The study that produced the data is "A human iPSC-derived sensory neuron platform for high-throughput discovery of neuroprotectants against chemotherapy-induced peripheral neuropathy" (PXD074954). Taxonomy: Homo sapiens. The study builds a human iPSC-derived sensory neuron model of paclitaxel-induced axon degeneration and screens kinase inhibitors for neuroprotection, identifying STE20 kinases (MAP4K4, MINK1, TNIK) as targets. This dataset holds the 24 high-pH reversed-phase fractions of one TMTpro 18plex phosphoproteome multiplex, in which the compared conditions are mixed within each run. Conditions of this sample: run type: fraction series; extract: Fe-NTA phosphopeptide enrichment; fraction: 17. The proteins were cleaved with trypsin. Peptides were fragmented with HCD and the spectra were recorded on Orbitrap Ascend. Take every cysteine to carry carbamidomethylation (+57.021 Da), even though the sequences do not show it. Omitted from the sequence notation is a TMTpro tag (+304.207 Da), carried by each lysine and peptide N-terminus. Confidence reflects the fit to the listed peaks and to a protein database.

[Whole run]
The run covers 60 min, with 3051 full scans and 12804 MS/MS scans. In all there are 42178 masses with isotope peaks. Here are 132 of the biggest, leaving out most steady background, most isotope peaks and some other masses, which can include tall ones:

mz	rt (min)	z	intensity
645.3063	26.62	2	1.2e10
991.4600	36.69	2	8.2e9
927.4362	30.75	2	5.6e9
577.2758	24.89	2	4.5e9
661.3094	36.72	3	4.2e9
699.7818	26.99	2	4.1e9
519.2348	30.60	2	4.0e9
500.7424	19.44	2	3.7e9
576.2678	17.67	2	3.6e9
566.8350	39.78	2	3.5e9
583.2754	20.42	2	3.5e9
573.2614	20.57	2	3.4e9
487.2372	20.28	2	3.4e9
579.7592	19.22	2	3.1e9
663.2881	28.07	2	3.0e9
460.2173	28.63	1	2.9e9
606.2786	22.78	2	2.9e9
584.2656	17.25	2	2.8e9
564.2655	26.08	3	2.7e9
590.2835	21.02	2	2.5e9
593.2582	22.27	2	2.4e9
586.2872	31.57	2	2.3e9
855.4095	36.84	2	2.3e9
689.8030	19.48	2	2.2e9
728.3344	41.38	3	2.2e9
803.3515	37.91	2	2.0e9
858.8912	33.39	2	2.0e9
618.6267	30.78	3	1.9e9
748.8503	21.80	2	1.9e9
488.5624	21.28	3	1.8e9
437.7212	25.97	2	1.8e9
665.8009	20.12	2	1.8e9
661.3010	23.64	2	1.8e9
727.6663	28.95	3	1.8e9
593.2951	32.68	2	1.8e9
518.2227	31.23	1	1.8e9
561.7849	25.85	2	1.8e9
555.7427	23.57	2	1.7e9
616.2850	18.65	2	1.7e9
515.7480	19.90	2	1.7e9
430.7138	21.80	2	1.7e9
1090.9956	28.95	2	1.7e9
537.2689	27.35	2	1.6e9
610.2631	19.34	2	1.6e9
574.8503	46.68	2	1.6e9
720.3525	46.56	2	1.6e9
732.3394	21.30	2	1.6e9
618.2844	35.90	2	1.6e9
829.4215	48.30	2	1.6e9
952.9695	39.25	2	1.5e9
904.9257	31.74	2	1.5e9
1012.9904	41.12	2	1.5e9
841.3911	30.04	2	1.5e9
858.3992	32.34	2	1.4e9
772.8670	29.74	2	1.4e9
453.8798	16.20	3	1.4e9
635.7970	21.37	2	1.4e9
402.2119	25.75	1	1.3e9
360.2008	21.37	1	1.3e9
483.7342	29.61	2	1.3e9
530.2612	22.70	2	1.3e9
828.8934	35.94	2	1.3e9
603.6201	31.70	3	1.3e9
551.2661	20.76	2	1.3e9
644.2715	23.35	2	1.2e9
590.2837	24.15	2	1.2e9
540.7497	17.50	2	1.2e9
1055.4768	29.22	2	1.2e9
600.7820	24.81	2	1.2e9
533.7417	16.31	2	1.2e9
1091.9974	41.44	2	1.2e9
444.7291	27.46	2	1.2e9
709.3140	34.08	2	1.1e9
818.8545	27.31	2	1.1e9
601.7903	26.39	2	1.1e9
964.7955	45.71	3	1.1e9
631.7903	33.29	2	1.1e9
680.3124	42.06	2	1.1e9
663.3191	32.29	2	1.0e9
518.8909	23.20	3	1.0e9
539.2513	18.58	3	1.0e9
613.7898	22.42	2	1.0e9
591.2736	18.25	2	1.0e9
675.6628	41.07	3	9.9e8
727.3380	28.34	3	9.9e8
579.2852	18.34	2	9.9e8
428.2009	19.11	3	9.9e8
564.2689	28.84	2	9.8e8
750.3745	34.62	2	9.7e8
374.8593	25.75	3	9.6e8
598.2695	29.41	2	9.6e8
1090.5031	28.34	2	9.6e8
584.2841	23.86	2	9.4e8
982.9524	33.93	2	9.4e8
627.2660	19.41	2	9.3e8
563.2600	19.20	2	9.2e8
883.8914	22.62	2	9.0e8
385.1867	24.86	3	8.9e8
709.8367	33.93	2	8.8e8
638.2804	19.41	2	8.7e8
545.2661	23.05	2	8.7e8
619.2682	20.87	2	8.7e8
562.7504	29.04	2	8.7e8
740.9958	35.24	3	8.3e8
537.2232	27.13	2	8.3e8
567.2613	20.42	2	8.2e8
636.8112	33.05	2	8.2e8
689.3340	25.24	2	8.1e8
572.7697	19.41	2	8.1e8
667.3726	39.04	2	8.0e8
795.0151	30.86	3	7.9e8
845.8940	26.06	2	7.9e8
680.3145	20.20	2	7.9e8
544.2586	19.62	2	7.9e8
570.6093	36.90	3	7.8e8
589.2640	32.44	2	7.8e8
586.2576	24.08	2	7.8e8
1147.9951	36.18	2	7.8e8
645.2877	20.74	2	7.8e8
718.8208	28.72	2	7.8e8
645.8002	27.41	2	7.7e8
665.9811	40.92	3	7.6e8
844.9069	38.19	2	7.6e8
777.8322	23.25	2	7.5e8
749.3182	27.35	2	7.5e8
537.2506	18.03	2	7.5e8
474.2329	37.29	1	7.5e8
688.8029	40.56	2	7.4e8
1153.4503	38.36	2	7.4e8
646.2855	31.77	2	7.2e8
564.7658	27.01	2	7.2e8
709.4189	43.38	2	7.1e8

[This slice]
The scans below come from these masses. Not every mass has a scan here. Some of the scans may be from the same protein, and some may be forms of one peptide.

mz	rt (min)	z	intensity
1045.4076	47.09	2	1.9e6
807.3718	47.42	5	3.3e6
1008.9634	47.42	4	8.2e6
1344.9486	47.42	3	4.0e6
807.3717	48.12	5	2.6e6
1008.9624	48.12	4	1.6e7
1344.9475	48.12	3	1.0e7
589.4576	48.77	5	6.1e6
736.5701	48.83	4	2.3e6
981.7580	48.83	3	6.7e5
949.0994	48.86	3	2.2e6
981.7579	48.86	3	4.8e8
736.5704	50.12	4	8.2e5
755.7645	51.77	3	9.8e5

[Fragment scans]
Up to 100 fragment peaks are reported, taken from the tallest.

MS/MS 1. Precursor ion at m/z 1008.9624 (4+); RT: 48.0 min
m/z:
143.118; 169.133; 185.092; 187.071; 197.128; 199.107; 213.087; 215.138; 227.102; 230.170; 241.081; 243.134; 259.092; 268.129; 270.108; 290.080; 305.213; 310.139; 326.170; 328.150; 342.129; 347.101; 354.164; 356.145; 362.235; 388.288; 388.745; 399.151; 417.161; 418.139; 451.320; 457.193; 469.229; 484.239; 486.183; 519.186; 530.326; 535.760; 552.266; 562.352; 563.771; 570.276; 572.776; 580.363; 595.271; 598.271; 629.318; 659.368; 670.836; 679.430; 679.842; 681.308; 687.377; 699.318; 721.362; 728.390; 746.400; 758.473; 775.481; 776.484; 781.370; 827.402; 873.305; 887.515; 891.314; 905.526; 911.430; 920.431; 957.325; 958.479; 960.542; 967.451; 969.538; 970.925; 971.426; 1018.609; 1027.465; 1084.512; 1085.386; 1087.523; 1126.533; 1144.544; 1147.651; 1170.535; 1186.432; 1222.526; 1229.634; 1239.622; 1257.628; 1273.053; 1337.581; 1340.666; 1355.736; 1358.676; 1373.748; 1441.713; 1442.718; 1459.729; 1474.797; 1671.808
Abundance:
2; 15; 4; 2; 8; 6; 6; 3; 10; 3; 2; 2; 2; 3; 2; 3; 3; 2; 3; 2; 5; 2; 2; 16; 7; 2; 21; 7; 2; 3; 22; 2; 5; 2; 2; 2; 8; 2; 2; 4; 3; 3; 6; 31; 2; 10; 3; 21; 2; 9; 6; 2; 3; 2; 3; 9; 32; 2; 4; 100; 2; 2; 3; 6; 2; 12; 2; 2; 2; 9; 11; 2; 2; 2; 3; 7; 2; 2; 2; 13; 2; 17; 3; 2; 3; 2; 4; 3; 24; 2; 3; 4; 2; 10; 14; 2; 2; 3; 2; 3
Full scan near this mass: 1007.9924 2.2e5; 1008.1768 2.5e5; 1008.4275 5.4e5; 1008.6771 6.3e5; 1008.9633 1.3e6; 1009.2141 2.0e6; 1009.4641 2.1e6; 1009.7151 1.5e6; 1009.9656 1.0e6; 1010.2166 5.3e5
Best candidate: GPAESPDEGITTT(ph)EGEGECEQTPEELEPVEK
Confidence: more likely than not, 70%
Next best: GPAESPDEGITT(ph)TEGEGECEQTPEELEPVEK [less likely, 15%]; GPAESPDEGITTTEGEGECEQT(ph)PEELEPVEK [less likely, 10%]
The peaks do not settle the modification site.
Protein: Microtubule-associated protein 1B (MAP1B, P46821)
Identified fragments (top candidate): y1 at 451.320, y2 at 580.363, y3 at 679.430, y4 at 776.484, y4(2+) at 388.745, y5 at 905.526, y6 at 1018.609, y7 at 1147.651, y9 at 1373.748, y9(2+) at 687.377, y10 at 1474.797, b1 at 362.235, b3 at 530.326, b4 at 659.368, b5 at 746.400, b7 at 958.479, b8 at 1087.523, b9 at 1144.544, b10 at 1257.628, b11 at 1358.676, b12 at 1459.729, y2-H2O at 562.352, y4-H2O at 758.473, y5-H2O at 887.515, y9-H2O at 1355.736, b5-H2O at 728.390, b9-H2O at 1126.533, b10-H2O at 1239.622, b11-H2O at 1340.666, b12-H2O at 1441.713, b14-H3PO4 at 1671.808, a10 at 1229.634, int PV-CO at 169.133, int SP at 185.092, int EG at 187.071, int PV at 197.128, int TP at 199.107, int PD at 213.087, int IT at 215.138, int PE at 227.102, int EE-H2O at 241.081, int EL at 243.134, int EE at 259.092, int EC at 290.080, int TPE-H2O at 310.139, int EPV at 326.170, int TPE at 328.150, int PDE at 342.129, int GEC at 347.101, int PEE at 356.145, int PDEG at 399.151, int CEQ at 418.139, int TPEE at 457.193, int PEEL at 469.229, int CEQT at 519.186, int PEELE at 598.271, whole tag at 305.213, b12-H2O isotope at 1442.718

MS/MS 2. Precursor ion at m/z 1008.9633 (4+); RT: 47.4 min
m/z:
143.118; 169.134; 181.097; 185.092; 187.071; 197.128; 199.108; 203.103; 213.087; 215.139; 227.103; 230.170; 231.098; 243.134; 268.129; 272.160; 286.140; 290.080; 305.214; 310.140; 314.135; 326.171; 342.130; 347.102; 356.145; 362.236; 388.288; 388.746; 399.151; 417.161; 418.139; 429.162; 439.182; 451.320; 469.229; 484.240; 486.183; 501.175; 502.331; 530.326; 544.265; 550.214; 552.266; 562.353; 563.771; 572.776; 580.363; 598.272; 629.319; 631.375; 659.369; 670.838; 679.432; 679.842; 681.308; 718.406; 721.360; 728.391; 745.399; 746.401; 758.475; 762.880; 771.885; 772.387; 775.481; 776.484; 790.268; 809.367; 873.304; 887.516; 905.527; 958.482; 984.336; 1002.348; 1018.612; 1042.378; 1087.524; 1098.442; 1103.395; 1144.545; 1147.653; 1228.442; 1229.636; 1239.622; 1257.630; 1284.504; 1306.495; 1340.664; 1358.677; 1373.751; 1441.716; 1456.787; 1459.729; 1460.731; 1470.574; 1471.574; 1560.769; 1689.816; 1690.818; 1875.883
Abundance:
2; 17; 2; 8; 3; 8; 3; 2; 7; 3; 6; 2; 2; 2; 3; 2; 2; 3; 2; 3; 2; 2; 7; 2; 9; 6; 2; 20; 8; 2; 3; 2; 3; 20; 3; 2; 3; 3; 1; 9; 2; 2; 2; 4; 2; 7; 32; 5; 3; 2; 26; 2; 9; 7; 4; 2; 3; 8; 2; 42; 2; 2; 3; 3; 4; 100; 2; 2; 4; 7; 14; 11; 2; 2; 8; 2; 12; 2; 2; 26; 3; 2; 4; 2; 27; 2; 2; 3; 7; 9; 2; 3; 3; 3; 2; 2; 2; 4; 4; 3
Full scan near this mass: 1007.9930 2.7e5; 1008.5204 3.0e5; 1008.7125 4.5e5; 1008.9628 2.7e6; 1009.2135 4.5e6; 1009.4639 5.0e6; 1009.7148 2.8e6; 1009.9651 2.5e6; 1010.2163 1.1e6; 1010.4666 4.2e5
Best candidate: GPAESPDEGITTTEGEGECEQT(ph)PEELEPVEK
Confidence: almost certain, 98%
Next best: none
Protein: Microtubule-associated protein 1B (MAP1B, P46821)
Identified fragments: y1 at 451.320, y2 at 580.363, y3 at 679.432, y4 at 776.484, y4(2+) at 388.746, y5 at 905.527, y6 at 1018.612, y7 at 1147.653, y9 at 1373.751, b1 at 362.236, b3 at 530.326, b4 at 659.369, b5 at 746.401, b7 at 958.482, b8 at 1087.524, b9 at 1144.545, b10 at 1257.630, b11 at 1358.677, b12 at 1459.729, b13 at 1560.769, b14 at 1689.816, b16 at 1875.883, y2-H2O at 562.353, y4-H2O at 758.475, y5-H2O at 887.516, y10-H3PO4 at 1456.787, b5-H2O at 728.391, b10-H2O at 1239.622, b11-H2O at 1340.664, b12-H2O at 1441.716, a3 at 502.331, a4 at 631.375, a5 at 718.406, a10 at 1229.636, int PV-CO at 169.134, int SP at 185.092, int EG at 187.071, int PV at 197.128, int PE-CO at 199.108, int TT at 203.103, int PD at 213.087, int IT at 215.139, int PE at 227.103, int TE at 231.098, int EL at 243.134, int GIT at 272.160, int EC at 290.080, int ESP at 314.135, int EPV at 326.171, int PDE at 342.130, int GEC at 347.102, int PEE at 356.145, int PDEG at 399.151, int TEGE at 417.161, int CEQ at 418.139, int ESPD at 429.162, int PEEL at 469.229, int PEELE at 598.272, whole tag at 305.214, b12 isotope at 1460.731, b14 isotope at 1690.818

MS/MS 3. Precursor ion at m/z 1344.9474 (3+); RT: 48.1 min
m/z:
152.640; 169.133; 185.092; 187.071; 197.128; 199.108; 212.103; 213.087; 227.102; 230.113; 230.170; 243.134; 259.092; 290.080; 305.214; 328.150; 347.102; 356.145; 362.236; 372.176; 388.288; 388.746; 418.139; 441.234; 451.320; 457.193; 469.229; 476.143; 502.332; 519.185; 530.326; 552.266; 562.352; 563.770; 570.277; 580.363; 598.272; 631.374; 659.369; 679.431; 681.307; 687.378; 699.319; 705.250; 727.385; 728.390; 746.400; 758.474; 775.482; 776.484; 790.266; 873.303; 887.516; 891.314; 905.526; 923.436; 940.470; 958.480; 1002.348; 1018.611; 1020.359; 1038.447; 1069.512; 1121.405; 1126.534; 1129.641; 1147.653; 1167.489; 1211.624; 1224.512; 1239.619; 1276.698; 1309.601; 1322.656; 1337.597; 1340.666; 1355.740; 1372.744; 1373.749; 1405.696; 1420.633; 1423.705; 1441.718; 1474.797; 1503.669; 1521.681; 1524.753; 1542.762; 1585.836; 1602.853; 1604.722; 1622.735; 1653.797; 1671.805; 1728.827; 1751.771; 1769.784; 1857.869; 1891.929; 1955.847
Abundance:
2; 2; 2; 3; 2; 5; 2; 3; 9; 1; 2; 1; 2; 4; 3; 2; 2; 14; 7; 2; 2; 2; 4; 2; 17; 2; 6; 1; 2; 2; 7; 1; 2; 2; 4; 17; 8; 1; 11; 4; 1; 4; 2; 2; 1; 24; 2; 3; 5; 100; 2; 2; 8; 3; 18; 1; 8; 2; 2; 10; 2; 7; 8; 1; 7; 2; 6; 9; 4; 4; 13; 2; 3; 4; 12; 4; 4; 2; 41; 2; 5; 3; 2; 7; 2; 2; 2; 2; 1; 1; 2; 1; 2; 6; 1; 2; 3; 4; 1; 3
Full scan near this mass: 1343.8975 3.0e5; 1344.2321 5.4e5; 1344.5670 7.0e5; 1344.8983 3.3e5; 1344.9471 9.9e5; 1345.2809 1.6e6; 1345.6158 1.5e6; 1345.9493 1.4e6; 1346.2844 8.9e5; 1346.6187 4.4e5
The same neutral mass as scan 2, in a different charge state. A modification may sit on another residue here, which would move the fragments between the two sites. Recurring here: scan 2's y2, y3, y4, y4(2+), y5, y6, y7 and y9.
Best candidate: GPAES(ph)PDEGITTTEGEGECEQTPEELEPVEK
Confidence: almost certain, 99%
Next best: none
Protein: Microtubule-associated protein 1B (MAP1B, P46821)
Identified fragments: y1 at 451.320, y2 at 580.363, y3 at 679.431, y4 at 776.484, y4(2+) at 388.746, y5 at 905.526, y6 at 1018.611, y7 at 1147.653, y8 at 1276.698, y9 at 1373.749, y9(2+) at 687.378, y10 at 1474.797, y11 at 1602.853, y13 at 1891.929, b1 at 362.236, b3 at 530.326, b4 at 659.369, b7 at 1038.447, b8 at 1167.489, b9 at 1224.512, b10 at 1337.597, b14 at 1769.784, b16 at 1955.847, y2-H2O at 562.352, y4-H2O at 758.474, y5-H2O at 887.516, y7-H2O at 1129.641, y9-H2O at 1355.740, y11-NH3 at 1585.836, b5-H3PO4 at 728.390, b7-H3PO4 at 940.470, b8-H3PO4 at 1069.512, b9-H3PO4 at 1126.534, b10-H3PO4 at 1239.619, b11-H3PO4 at 1340.666, b11-H2O at 1420.633, b12-H3PO4 at 1441.718, b12-H2O at 1521.681, b13-H3PO4 at 1542.762, b13-H2O at 1622.735, b14-H3PO4 at 1671.805, b14-H2O at 1751.771, b15-H3PO4 at 1728.827, b16-H3PO4 at 1857.869, a3 at 502.332, a4 at 631.374, a10 at 1309.601, int PV-CO at 169.133, int PD-CO at 185.092, int EG at 187.071, int PV at 197.128, int TP at 199.108, int QT-H2O at 212.103, int PD at 213.087, int PE at 227.102, int QT at 230.113, int EL at 243.134, int EE at 259.092, int EC at 290.080, int TPE at 328.150, int GEC at 347.102, int PEE at 356.145, int EEL at 372.176, int CEQ at 418.139, int TPEE at 457.193, int PEEL at 469.229, int EGEC at 476.143, int CEQT at 519.185, int PEELE at 598.272, whole tag at 305.214

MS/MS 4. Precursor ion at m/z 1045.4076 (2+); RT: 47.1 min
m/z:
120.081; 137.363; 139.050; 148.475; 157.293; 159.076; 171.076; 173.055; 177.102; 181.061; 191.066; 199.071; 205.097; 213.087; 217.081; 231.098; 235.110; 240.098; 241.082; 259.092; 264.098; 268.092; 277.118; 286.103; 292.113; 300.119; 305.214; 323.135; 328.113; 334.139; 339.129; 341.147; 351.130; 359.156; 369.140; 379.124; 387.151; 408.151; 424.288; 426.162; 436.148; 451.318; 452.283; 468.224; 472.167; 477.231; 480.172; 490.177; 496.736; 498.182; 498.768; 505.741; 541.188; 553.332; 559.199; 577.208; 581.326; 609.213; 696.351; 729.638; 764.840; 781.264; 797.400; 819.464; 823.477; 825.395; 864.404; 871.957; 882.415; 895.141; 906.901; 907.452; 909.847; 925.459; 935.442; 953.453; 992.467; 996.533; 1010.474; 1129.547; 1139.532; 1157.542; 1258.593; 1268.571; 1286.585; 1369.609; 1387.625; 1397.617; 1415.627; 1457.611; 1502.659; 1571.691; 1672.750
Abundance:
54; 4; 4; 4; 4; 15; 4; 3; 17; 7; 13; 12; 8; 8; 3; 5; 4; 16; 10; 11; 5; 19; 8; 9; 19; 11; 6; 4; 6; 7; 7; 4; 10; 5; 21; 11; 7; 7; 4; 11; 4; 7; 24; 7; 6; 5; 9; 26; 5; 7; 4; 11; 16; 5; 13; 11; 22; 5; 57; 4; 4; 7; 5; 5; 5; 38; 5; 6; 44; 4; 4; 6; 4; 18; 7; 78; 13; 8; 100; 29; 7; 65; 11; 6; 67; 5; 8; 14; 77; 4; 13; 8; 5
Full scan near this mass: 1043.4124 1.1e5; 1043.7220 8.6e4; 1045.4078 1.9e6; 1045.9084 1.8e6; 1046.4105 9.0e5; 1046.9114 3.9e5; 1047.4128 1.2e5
Best candidate: FEDEGAGFEESS(ph)ETGD
Confidence: almost certain, 98%
Next best: none
Protein: Microtubule-associated protein 1B (MAP1B, P46821)
Identified fragments: y2 at 191.066, y3 at 292.113, b1 at 452.283, b2 at 581.326, b3 at 696.351, b4 at 825.395, b5 at 882.415, b6 at 953.453, b7 at 1010.474, b8 at 1157.542, b9 at 1286.585, b10 at 1415.627, b11 at 1502.659, y2-H2O at 173.055, y5-H3PO4 at 490.177, y6-H3PO4 at 577.208, b5-H2O at 864.404, b6-H2O at 935.442, b7-H2O at 992.467, b8-H2O at 1139.532, b9-H2O at 1268.571, b10-H2O at 1397.617, b12-H3PO4 at 1571.691, a1 at 424.288, a2 at 553.332, a4 at 797.400, a6 at 925.459, a8 at 1129.547, a9 at 1258.593, a10 at 1387.625, int TG at 159.076, int GF-CO at 177.102, int ES-H2O at 199.071, int GF at 205.097, int ET-H2O at 213.087, int ES at 217.081, int ET at 231.098, int EE-H2O at 241.082, int EE at 259.092, int FE at 277.118, int GFE at 334.139, imm F at 120.081, whole tag at 305.214

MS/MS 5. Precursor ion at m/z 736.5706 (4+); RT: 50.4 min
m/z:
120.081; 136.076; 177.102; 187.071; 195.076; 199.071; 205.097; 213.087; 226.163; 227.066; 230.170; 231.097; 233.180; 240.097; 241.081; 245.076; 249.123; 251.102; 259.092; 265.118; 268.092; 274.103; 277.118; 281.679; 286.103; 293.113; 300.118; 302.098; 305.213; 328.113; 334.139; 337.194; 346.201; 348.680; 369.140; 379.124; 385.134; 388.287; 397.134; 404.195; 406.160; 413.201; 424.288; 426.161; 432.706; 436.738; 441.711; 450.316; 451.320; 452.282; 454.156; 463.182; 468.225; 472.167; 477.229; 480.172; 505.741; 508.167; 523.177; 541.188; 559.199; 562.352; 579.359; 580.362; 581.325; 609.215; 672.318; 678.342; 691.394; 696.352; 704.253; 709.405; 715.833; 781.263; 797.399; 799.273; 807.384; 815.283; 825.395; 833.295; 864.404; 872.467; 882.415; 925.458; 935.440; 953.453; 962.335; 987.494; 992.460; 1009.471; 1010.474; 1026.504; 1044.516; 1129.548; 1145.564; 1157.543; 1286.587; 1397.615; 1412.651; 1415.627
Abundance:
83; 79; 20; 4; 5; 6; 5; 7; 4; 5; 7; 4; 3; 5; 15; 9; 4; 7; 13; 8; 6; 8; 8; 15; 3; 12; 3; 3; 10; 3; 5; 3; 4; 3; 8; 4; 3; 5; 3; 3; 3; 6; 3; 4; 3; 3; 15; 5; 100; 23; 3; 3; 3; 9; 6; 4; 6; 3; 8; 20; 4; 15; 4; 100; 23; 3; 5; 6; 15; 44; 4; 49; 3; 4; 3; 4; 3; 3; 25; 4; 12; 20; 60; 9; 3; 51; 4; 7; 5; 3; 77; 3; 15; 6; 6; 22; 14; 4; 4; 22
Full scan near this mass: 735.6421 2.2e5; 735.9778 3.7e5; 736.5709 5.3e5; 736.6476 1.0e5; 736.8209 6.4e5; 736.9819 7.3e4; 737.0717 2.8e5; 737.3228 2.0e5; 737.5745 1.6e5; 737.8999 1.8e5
Relative to scan 4, this peptide measures about 853.45 Da heavier. Recurring here: scan 4's b3, b4, b5, b6, b7, b8, b9 and b10. Moved by the same mass: scan 4's y2 to 1044.516 (y6 here), y3 to 1145.564 (y7 here).
Best candidate: FEDEGAGFEESS(ph)ETGDYEEK
Confidence: highly likely, 90%
Next best: FEDEGAGFEES(ph)SETGDYEEK [less likely, 10%]
The peaks do not settle the modification site.
Protein: Microtubule-associated protein 1B (MAP1B, P46821)
Identified fragments (top candidate): y1 at 451.320, y1(2+) at 226.163, y2 at 580.362, y3 at 709.405, y4 at 872.467, y4(2+) at 436.738, y5 at 987.494, y6 at 1044.516, y7 at 1145.564, b1 at 452.282, b2 at 581.325, b3 at 696.352, b4 at 825.395, b5 at 882.415, b6 at 953.453, b7 at 1010.474, b8 at 1157.543, b9 at 1286.587, b10 at 1415.627, y2-H2O at 562.352, y2-H2O(2+) at 281.679, y3-H2O at 691.394, y3-H2O(2+) at 346.201, y6-H2O at 1026.504, y9-H3PO4(2+) at 672.318, y10-H3PO4(2+) at 715.833, b3-H2O at 678.342, b4-H2O at 807.384, b5-H2O at 864.404, b6-H2O at 935.440, b7-H2O at 992.460, b10-H2O at 1397.615, a1 at 424.288, a4 at 797.399, a6 at 925.458, a8 at 1129.548, int GF-CO at 177.102, int EG at 187.071, int GF at 205.097, int ET-H2O at 213.087, int ED-H2O at 227.066, int ET at 231.097, int EE-H2O at 241.081, int ED at 245.076, int FE-CO at 249.123, int EE at 259.092, int YE-CO at 265.118, int TGD at 274.103, int FE at 277.118, int YE at 293.113, int DEG at 302.098, int GFE at 334.139, int FEE at 406.160, int GFEE at 463.182, imm F at 120.081, imm Y at 136.076, whole tag at 305.213

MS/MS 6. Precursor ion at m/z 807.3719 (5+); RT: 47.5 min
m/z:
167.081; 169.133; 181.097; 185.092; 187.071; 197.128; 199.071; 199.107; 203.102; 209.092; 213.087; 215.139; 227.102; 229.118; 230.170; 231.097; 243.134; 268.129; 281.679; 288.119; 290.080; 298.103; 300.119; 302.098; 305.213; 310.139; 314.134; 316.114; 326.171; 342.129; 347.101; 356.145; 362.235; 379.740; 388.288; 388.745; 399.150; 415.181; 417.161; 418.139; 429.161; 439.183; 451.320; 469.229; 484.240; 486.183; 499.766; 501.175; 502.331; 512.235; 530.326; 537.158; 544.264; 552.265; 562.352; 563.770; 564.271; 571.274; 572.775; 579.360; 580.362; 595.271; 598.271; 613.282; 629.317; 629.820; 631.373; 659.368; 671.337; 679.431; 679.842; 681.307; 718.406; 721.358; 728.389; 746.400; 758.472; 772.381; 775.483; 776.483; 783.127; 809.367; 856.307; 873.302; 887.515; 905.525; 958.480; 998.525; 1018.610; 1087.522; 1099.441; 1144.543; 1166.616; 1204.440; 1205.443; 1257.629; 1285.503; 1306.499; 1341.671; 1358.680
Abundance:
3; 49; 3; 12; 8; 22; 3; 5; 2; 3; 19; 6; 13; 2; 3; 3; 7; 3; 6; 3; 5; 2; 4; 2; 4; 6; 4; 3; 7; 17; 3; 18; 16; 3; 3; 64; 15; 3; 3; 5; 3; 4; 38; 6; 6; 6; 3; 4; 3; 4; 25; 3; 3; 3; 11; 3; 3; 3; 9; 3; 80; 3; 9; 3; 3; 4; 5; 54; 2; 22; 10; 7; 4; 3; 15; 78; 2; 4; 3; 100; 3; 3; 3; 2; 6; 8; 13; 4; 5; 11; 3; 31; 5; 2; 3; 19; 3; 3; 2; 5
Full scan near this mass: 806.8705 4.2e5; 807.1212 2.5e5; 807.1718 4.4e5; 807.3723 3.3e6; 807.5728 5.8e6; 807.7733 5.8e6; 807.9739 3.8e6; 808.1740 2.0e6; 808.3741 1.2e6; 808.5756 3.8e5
Same neutral mass as scan 2, in a different charge state and at about the same time. The peaks in common include scan 2's b11, y1, y2, y3, y4, y4(2+), y5 and y6.
Best candidate: GPAESPDEGITTTEGEGECEQT(ph)PEELEPVEK
Confidence: more likely than not, 70%
Next best: GPAESPDEGITT(ph)TEGEGECEQTPEELEPVEK [less likely, 15%]; GPAESPDEGITTT(ph)EGEGECEQTPEELEPVEK [less likely, 10%]
The peaks do not settle the modification site.
Protein: Microtubule-associated protein 1B (MAP1B, P46821)
Identified fragments (top candidate): y1 at 451.320, y2 at 580.362, y3 at 679.431, y4 at 776.483, y4(2+) at 388.745, y5 at 905.525, y6 at 1018.610, b1 at 362.235, b3 at 530.326, b4 at 659.368, b5 at 746.400, b7 at 958.480, b8 at 1087.522, b9 at 1144.543, b10 at 1257.629, b11 at 1358.680, y2-H2O at 562.352, y2-H2O(2+) at 281.679, y4-H2O at 758.472, y4-H2O(2+) at 379.740, y5-H2O at 887.515, b5-H2O at 728.389, a3 at 502.331, a4 at 631.373, a5 at 718.406, int SP-H2O at 167.081, int PV-CO at 169.133, int SP at 185.092, int EG at 187.071, int PV at 197.128, int PE-CO at 199.107, int TT at 203.102, int PE-H2O at 209.092, int PD at 213.087, int IT at 215.139, int PE at 227.102, int VE at 229.118, int TE at 231.097, int EL at 243.134, int AES at 288.119, int EC at 290.080, int EGE-H2O at 298.103, int SPD at 300.119, int DEG at 302.098, int ESP at 314.134, int EGE at 316.114, int EPV at 326.171, int PDE at 342.129, int GEC at 347.101, int PEE at 356.145, int PDEG at 399.150, int DEGI at 415.181, int TEGE at 417.161, int CEQ at 418.139, int ESPD at 429.161, int PEEL at 469.229, int PDEGI at 512.235, int T(ph)PEE at 537.158, int PEELE at 598.271, int PDEGIT at 613.282, whole tag at 305.213

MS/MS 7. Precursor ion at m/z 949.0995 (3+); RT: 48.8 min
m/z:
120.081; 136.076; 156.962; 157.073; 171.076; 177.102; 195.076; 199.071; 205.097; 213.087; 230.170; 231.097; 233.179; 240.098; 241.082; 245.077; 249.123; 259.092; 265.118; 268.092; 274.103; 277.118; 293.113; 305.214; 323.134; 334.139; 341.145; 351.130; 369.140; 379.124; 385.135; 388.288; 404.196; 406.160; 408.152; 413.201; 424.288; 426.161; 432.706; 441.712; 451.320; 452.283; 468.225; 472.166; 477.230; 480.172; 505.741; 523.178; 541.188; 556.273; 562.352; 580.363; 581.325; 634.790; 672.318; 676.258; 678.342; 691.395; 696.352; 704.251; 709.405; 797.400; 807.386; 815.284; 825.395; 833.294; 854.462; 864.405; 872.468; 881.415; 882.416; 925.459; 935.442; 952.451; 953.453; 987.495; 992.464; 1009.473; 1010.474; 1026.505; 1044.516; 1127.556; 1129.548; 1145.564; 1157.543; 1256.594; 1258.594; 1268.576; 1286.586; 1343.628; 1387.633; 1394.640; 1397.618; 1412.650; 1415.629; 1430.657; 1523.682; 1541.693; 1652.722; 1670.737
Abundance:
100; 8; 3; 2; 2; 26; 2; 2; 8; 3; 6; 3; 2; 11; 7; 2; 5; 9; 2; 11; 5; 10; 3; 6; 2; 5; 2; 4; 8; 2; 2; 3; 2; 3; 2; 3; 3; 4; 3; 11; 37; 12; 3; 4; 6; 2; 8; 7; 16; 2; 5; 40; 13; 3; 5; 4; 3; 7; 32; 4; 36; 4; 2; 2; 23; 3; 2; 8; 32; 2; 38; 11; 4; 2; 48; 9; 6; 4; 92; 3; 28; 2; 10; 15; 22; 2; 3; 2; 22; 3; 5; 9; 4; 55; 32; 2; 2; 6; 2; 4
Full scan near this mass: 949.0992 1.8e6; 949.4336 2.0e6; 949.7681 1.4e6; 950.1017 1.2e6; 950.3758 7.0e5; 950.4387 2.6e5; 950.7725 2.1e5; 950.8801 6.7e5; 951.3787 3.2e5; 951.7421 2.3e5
Against scan 5, this peptide measures about 97.98 Da lighter. The peaks in common include that scan's b10, y1, y2, y3, y4, y5, y6 and y7.
Best candidate: FEDEGAGFEESS(-h2o)ETGDYEEK
Confidence: more likely than not, 70%
Next best: FEDEGAGFEES(-h2o)SETGDYEEK [less likely, 10%]
The peaks do not settle the modification site.
Protein: Microtubule-associated protein 1B (MAP1B, P46821)
Identified fragments (top candidate): y1 at 451.320, y2 at 580.363, y3 at 709.405, y4 at 872.468, y5 at 987.495, y6 at 1044.516, y7 at 1145.564, y9 at 1343.628, y9(2+) at 672.318, y10 at 1430.657, b1 at 452.283, b2 at 581.325, b3 at 696.352, b4 at 825.395, b5 at 882.416, b6 at 953.453, b7 at 1010.474, b8 at 1157.543, b9 at 1286.586, b10 at 1415.629, y2-H2O at 562.352, y3-H2O at 691.395, y4-H2O at 854.462, y6-H2O at 1026.505, y7-H2O at 1127.556, y8-H2O at 1256.594, y10-H2O at 1412.650, y11-H2O at 1541.693, y12-H2O at 1670.737, b3-H2O at 678.342, b4-H2O at 807.386, b5-H2O at 864.405, b6-H2O at 935.442, b7-H2O at 992.464, b9-H2O at 1268.576, b10-H2O at 1397.618, a1 at 424.288, a4 at 797.400, a6 at 925.459, a8 at 1129.548, a9 at 1258.594, a10 at 1387.633, int S(-h2o)E-CO at 171.076, int GF-CO at 177.102, int S(-h2o)E at 199.071, int GF at 205.097, int ET-H2O at 213.087, int ET at 231.097, int EE-H2O at 241.082, int ED at 245.077, int FE-CO at 249.123, int EE at 259.092, int YE-CO at 265.118, int TGD at 274.103, int FE at 277.118, int YE at 293.113, int GFE at 334.139, int FEE at 406.160, imm F at 120.081, imm Y at 136.076, whole tag at 305.214

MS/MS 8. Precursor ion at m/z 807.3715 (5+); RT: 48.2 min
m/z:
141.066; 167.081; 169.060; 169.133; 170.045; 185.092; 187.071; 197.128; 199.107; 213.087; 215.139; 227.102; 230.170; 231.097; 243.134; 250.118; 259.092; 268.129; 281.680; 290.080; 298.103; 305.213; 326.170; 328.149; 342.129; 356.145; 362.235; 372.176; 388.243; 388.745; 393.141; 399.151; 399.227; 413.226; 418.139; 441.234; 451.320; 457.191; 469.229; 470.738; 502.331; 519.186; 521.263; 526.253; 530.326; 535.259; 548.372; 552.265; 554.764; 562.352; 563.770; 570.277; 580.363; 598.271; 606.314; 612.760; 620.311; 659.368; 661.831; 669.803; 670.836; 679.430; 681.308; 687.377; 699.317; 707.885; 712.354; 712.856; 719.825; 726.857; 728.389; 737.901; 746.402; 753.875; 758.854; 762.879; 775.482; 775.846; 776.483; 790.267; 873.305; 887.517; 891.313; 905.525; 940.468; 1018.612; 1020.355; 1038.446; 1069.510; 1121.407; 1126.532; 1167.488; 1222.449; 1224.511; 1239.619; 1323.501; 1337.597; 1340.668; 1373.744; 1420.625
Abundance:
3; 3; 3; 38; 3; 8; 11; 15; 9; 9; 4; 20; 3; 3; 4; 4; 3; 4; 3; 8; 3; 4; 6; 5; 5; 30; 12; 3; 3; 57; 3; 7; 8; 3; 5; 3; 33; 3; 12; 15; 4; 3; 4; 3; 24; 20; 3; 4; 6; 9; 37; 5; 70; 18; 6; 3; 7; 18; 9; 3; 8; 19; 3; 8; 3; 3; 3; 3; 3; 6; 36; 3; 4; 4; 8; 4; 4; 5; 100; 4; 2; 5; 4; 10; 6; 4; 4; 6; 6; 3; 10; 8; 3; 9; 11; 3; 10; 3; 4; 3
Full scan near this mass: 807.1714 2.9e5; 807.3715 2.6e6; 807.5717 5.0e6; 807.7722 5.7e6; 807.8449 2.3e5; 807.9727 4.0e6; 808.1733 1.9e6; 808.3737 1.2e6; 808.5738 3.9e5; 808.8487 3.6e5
The same neutral mass as scan 3, at another charge and at about the same time. Recurring here: scan 3's y2, y3, y4, y4(2+), y5, y6, y9 and y9(2+).
Best candidate: GPAES(ph)PDEGITTTEGEGECEQTPEELEPVEK
Confidence: almost certain, 99%
Next best: none
Protein: Microtubule-associated protein 1B (MAP1B, P46821)
Identified fragments: y1 at 451.320, y2 at 580.363, y3 at 679.430, y4 at 776.483, y4(2+) at 388.745, y5 at 905.525, y6 at 1018.612, y9 at 1373.744, y9(2+) at 687.377, y10(2+) at 737.901, b1 at 362.235, b3 at 530.326, b4 at 659.368, b7 at 1038.446, b8 at 1167.488, b9 at 1224.511, b10 at 1337.597, y2-H2O at 562.352, y2-H2O(2+) at 281.680, y5-H2O at 887.517, b5-H3PO4 at 728.389, b7-H3PO4 at 940.468, b8-H3PO4 at 1069.510, b9-H3PO4 at 1126.532, b10-H3PO4 at 1239.619, b11-H3PO4 at 1340.668, b11-H2O at 1420.625, a3 at 502.331, int EG-H2O at 169.060, int PV-CO at 169.133, int PD-CO at 185.092, int EG at 187.071, int PV at 197.128, int TP at 199.107, int PD at 213.087, int IT at 215.139, int PE at 227.102, int TE at 231.097, int EL at 243.134, int EE at 259.092, int EC at 290.080, int EPV at 326.170, int TPE at 328.149, int PDE at 342.129, int PEE at 356.145, int EEL at 372.176, int PDEG at 399.151, int CEQ at 418.139, int TPEE at 457.191, int PEEL at 469.229, int CEQT at 519.186, int PEELE at 598.271, whole tag at 305.213

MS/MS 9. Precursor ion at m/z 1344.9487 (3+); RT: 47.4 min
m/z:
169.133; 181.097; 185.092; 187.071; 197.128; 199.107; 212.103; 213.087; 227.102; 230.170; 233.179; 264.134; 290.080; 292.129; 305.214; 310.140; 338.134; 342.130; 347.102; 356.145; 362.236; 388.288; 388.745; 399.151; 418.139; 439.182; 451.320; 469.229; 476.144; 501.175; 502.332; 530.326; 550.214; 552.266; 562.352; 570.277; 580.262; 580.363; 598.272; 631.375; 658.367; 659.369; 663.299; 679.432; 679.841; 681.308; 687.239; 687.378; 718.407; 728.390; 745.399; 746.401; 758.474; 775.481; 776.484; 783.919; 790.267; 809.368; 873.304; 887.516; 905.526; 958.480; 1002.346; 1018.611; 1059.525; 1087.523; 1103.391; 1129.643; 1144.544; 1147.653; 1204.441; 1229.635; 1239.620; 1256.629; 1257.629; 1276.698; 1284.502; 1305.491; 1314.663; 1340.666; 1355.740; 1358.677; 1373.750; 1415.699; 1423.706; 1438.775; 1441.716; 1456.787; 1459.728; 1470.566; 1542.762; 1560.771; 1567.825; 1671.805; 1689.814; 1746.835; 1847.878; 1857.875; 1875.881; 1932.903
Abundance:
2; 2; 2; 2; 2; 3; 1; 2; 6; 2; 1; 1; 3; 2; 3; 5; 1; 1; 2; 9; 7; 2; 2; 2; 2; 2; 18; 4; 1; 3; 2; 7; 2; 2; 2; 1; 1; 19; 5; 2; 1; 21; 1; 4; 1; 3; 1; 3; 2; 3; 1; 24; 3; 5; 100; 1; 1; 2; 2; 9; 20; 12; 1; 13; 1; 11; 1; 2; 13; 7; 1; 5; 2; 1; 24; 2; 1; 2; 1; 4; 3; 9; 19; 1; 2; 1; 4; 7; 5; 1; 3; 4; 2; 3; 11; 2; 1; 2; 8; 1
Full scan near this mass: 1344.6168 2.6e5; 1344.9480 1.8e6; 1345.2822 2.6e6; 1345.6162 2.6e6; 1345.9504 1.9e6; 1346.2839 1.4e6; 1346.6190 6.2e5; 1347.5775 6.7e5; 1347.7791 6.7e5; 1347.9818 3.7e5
The same neutral mass as scan 2, in a different charge state and at about the same time. Shared peaks include that scan's y2, y3, y4, y4(2+), y5, y6, y7 and y9.
Best candidate: GPAESPDEGITTTEGEGECEQT(ph)PEELEPVEK
Confidence: almost certain, 99%
Next best: none
Protein: Microtubule-associated protein 1B (MAP1B, P46821)
Identified fragments: y1 at 451.320, y2 at 580.363, y3 at 679.432, y4 at 776.484, y4(2+) at 388.745, y5 at 905.526, y6 at 1018.611, y7 at 1147.653, y8 at 1276.698, y9 at 1373.750, y9(2+) at 687.378, b1 at 362.236, b3 at 530.326, b4 at 659.369, b5 at 746.401, b7 at 958.480, b8 at 1087.523, b9 at 1144.544, b10 at 1257.629, b11 at 1358.677, b12 at 1459.728, b13 at 1560.771, b14 at 1689.814, b15 at 1746.835, b16 at 1875.881, b17 at 1932.903, y2-H2O at 562.352, y4-H2O at 758.474, y5-H2O at 887.516, y7-H2O at 1129.643, y9-H2O at 1355.740, y10-H3PO4 at 1456.787, b5-H2O at 728.390, b10-H2O at 1239.620, b11-H2O at 1340.666, b12-H2O at 1441.716, b13-H2O at 1542.762, b14-H2O at 1671.805, b16-H2O at 1857.875, a3 at 502.332, a4 at 631.375, a5 at 718.407, a8 at 1059.525, a10 at 1229.635, a16 at 1847.878, int PV-CO at 169.133, int SP at 185.092, int EG at 187.071, int PV at 197.128, int PE-CO at 199.107, int PD at 213.087, int PE at 227.102, int EC at 290.080, int PEE-H2O at 338.134, int PDE at 342.130, int GEC at 347.102, int PEE at 356.145, int PDEG at 399.151, int CEQ at 418.139, int PEEL at 469.229, int EGEC at 476.144, int PEELE at 598.272, whole tag at 305.214

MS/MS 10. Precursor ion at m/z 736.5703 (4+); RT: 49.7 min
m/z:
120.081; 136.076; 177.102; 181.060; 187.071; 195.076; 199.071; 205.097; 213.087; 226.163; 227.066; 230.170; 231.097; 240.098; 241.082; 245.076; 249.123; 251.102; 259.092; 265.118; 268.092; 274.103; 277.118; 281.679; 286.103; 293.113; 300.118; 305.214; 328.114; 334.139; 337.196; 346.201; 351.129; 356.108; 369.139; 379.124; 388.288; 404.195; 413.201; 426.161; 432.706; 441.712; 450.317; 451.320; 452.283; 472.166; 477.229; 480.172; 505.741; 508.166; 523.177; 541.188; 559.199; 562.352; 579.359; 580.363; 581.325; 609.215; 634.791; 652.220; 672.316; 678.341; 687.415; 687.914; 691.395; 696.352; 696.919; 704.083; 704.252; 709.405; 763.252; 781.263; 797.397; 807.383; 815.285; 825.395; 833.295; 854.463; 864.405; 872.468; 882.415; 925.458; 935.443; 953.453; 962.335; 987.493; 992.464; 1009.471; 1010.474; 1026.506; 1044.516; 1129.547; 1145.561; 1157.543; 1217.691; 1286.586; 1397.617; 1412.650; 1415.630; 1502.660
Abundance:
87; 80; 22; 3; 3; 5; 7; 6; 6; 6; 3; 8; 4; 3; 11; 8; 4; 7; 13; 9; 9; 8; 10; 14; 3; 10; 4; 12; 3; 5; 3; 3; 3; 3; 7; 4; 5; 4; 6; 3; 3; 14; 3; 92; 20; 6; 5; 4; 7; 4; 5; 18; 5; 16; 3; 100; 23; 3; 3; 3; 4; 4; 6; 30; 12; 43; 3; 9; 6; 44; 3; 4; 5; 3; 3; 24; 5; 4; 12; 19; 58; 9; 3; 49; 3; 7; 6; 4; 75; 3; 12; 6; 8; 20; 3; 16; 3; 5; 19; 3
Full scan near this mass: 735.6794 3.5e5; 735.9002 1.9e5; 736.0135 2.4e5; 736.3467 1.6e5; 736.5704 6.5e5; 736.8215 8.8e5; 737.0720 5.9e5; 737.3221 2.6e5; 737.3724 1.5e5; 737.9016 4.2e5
The same precursor as scan 5. The peaks in common include that scan's y1, y1(2+), y2, y3, y4, y5, y6 and y7.
Best candidate: FEDEGAGFEESS(ph)ETGDYEEK
Confidence: highly likely, 90%
Next best: none
Protein: Microtubule-associated protein 1B (MAP1B, P46821)
Identified fragments: y1 at 451.320, y1(2+) at 226.163, y2 at 580.363, y3 at 709.405, y4 at 872.468, y5 at 987.493, y6 at 1044.516, y7 at 1145.561, b1 at 452.283, b2 at 581.325, b3 at 696.352, b4 at 825.395, b5 at 882.415, b6 at 953.453, b7 at 1010.474, b8 at 1157.543, b9 at 1286.586, b10 at 1415.630, b11 at 1502.660, y2-H2O at 562.352, y2-H2O(2+) at 281.679, y3-H2O at 691.395, y3-H2O(2+) at 346.201, y4-H2O at 854.463, y6-H2O at 1026.506, y9-H3PO4(2+) at 672.316, b3-H2O at 678.341, b4-H2O at 807.383, b5-H2O at 864.405, b6-H2O at 935.443, b7-H2O at 992.464, b10-H2O at 1397.617, a4 at 797.397, a6 at 925.458, a8 at 1129.547, int GF-CO at 177.102, int EG at 187.071, int GF at 205.097, int ET-H2O at 213.087, int ED-H2O at 227.066, int ET at 231.097, int EE-H2O at 241.082, int ED at 245.076, int FE-CO at 249.123, int EE at 259.092, int YE-CO at 265.118, int TGD at 274.103, int FE at 277.118, int YE at 293.113, int GFE at 334.139, imm F at 120.081, imm Y at 136.076, whole tag at 305.214

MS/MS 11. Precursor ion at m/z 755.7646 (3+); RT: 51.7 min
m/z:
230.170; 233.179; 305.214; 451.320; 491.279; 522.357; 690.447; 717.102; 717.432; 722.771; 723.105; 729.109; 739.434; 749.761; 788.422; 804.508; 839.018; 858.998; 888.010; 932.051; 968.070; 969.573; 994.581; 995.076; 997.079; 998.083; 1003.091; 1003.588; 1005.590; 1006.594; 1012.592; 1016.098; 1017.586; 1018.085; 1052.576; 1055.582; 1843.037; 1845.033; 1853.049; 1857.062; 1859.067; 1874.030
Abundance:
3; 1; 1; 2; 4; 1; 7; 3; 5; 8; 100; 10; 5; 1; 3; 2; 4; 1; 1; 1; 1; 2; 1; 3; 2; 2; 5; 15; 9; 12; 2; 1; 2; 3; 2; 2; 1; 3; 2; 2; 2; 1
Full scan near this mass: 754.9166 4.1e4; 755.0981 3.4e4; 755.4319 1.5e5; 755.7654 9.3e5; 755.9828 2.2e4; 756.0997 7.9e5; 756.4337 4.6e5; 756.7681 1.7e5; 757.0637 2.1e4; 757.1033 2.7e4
Best candidate: ADS(ph)RESLKPAAK
Confidence: about even, 60%
Next best: ADSRES(ph)LKPAAK [less likely, 15%]
The peaks do not settle the modification site.
Protein: Microtubule-associated protein 1B (MAP1B, P46821), if the peptide is right
Identified fragments (top candidate): y1 at 451.320, y2 at 522.357, y4 at 690.447, y9(2+) at 804.508, y10(2+) at 888.010, b2 at 491.279, b8(2+) at 788.422, y10-H3PO4(2+) at 839.018, b8-H3PO4(2+) at 739.434, b11-H3PO4(2+) at 858.998, parent-H3PO4(3+) at 723.105, parent-H2O(3+) at 749.761, whole tag at 305.214

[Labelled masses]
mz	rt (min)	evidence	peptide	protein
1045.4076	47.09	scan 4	FEDEGAGFEESS(ph)ETGD	MAP1B
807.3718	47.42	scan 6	GPAESPDEGITTTEGEGECEQT(ph)PEELEPVEK (site uncertain)	MAP1B
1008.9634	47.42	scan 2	GPAESPDEGITTTEGEGECEQT(ph)PEELEPVEK	MAP1B
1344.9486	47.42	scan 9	GPAESPDEGITTTEGEGECEQT(ph)PEELEPVEK	MAP1B
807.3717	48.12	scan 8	GPAES(ph)PDEGITTTEGEGECEQTPEELEPVEK	MAP1B
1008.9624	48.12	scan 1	GPAESPDEGITTT(ph)EGEGECEQTPEELEPVEK (site uncertain)	MAP1B
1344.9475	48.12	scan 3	GPAES(ph)PDEGITTTEGEGECEQTPEELEPVEK	MAP1B
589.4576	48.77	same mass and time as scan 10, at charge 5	FEDEGAGFEESS(ph)ETGDYEEK	MAP1B
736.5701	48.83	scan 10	FEDEGAGFEESS(ph)ETGDYEEK	MAP1B
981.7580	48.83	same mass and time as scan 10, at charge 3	FEDEGAGFEESS(ph)ETGDYEEK	MAP1B
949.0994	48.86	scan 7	FEDEGAGFEESS(-h2o)ETGDYEEK (site uncertain)	MAP1B
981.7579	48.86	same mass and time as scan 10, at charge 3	FEDEGAGFEESS(ph)ETGDYEEK	MAP1B
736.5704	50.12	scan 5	FEDEGAGFEESS(ph)ETGDYEEK (site uncertain)	MAP1B
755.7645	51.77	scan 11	ADS(ph)RESLKPAAK (uncertain)	MAP1B, if the peptide is right

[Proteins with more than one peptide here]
- Scans 1, 2, 3, 4, 5, 6, 7, 8, 9 and 10: 3 peptides of Microtubule-associated protein 1B (MAP1B, P46821). These scans cover residues 887-917 and 926-945 of its 2468 residues. Scan 11 may belong here too.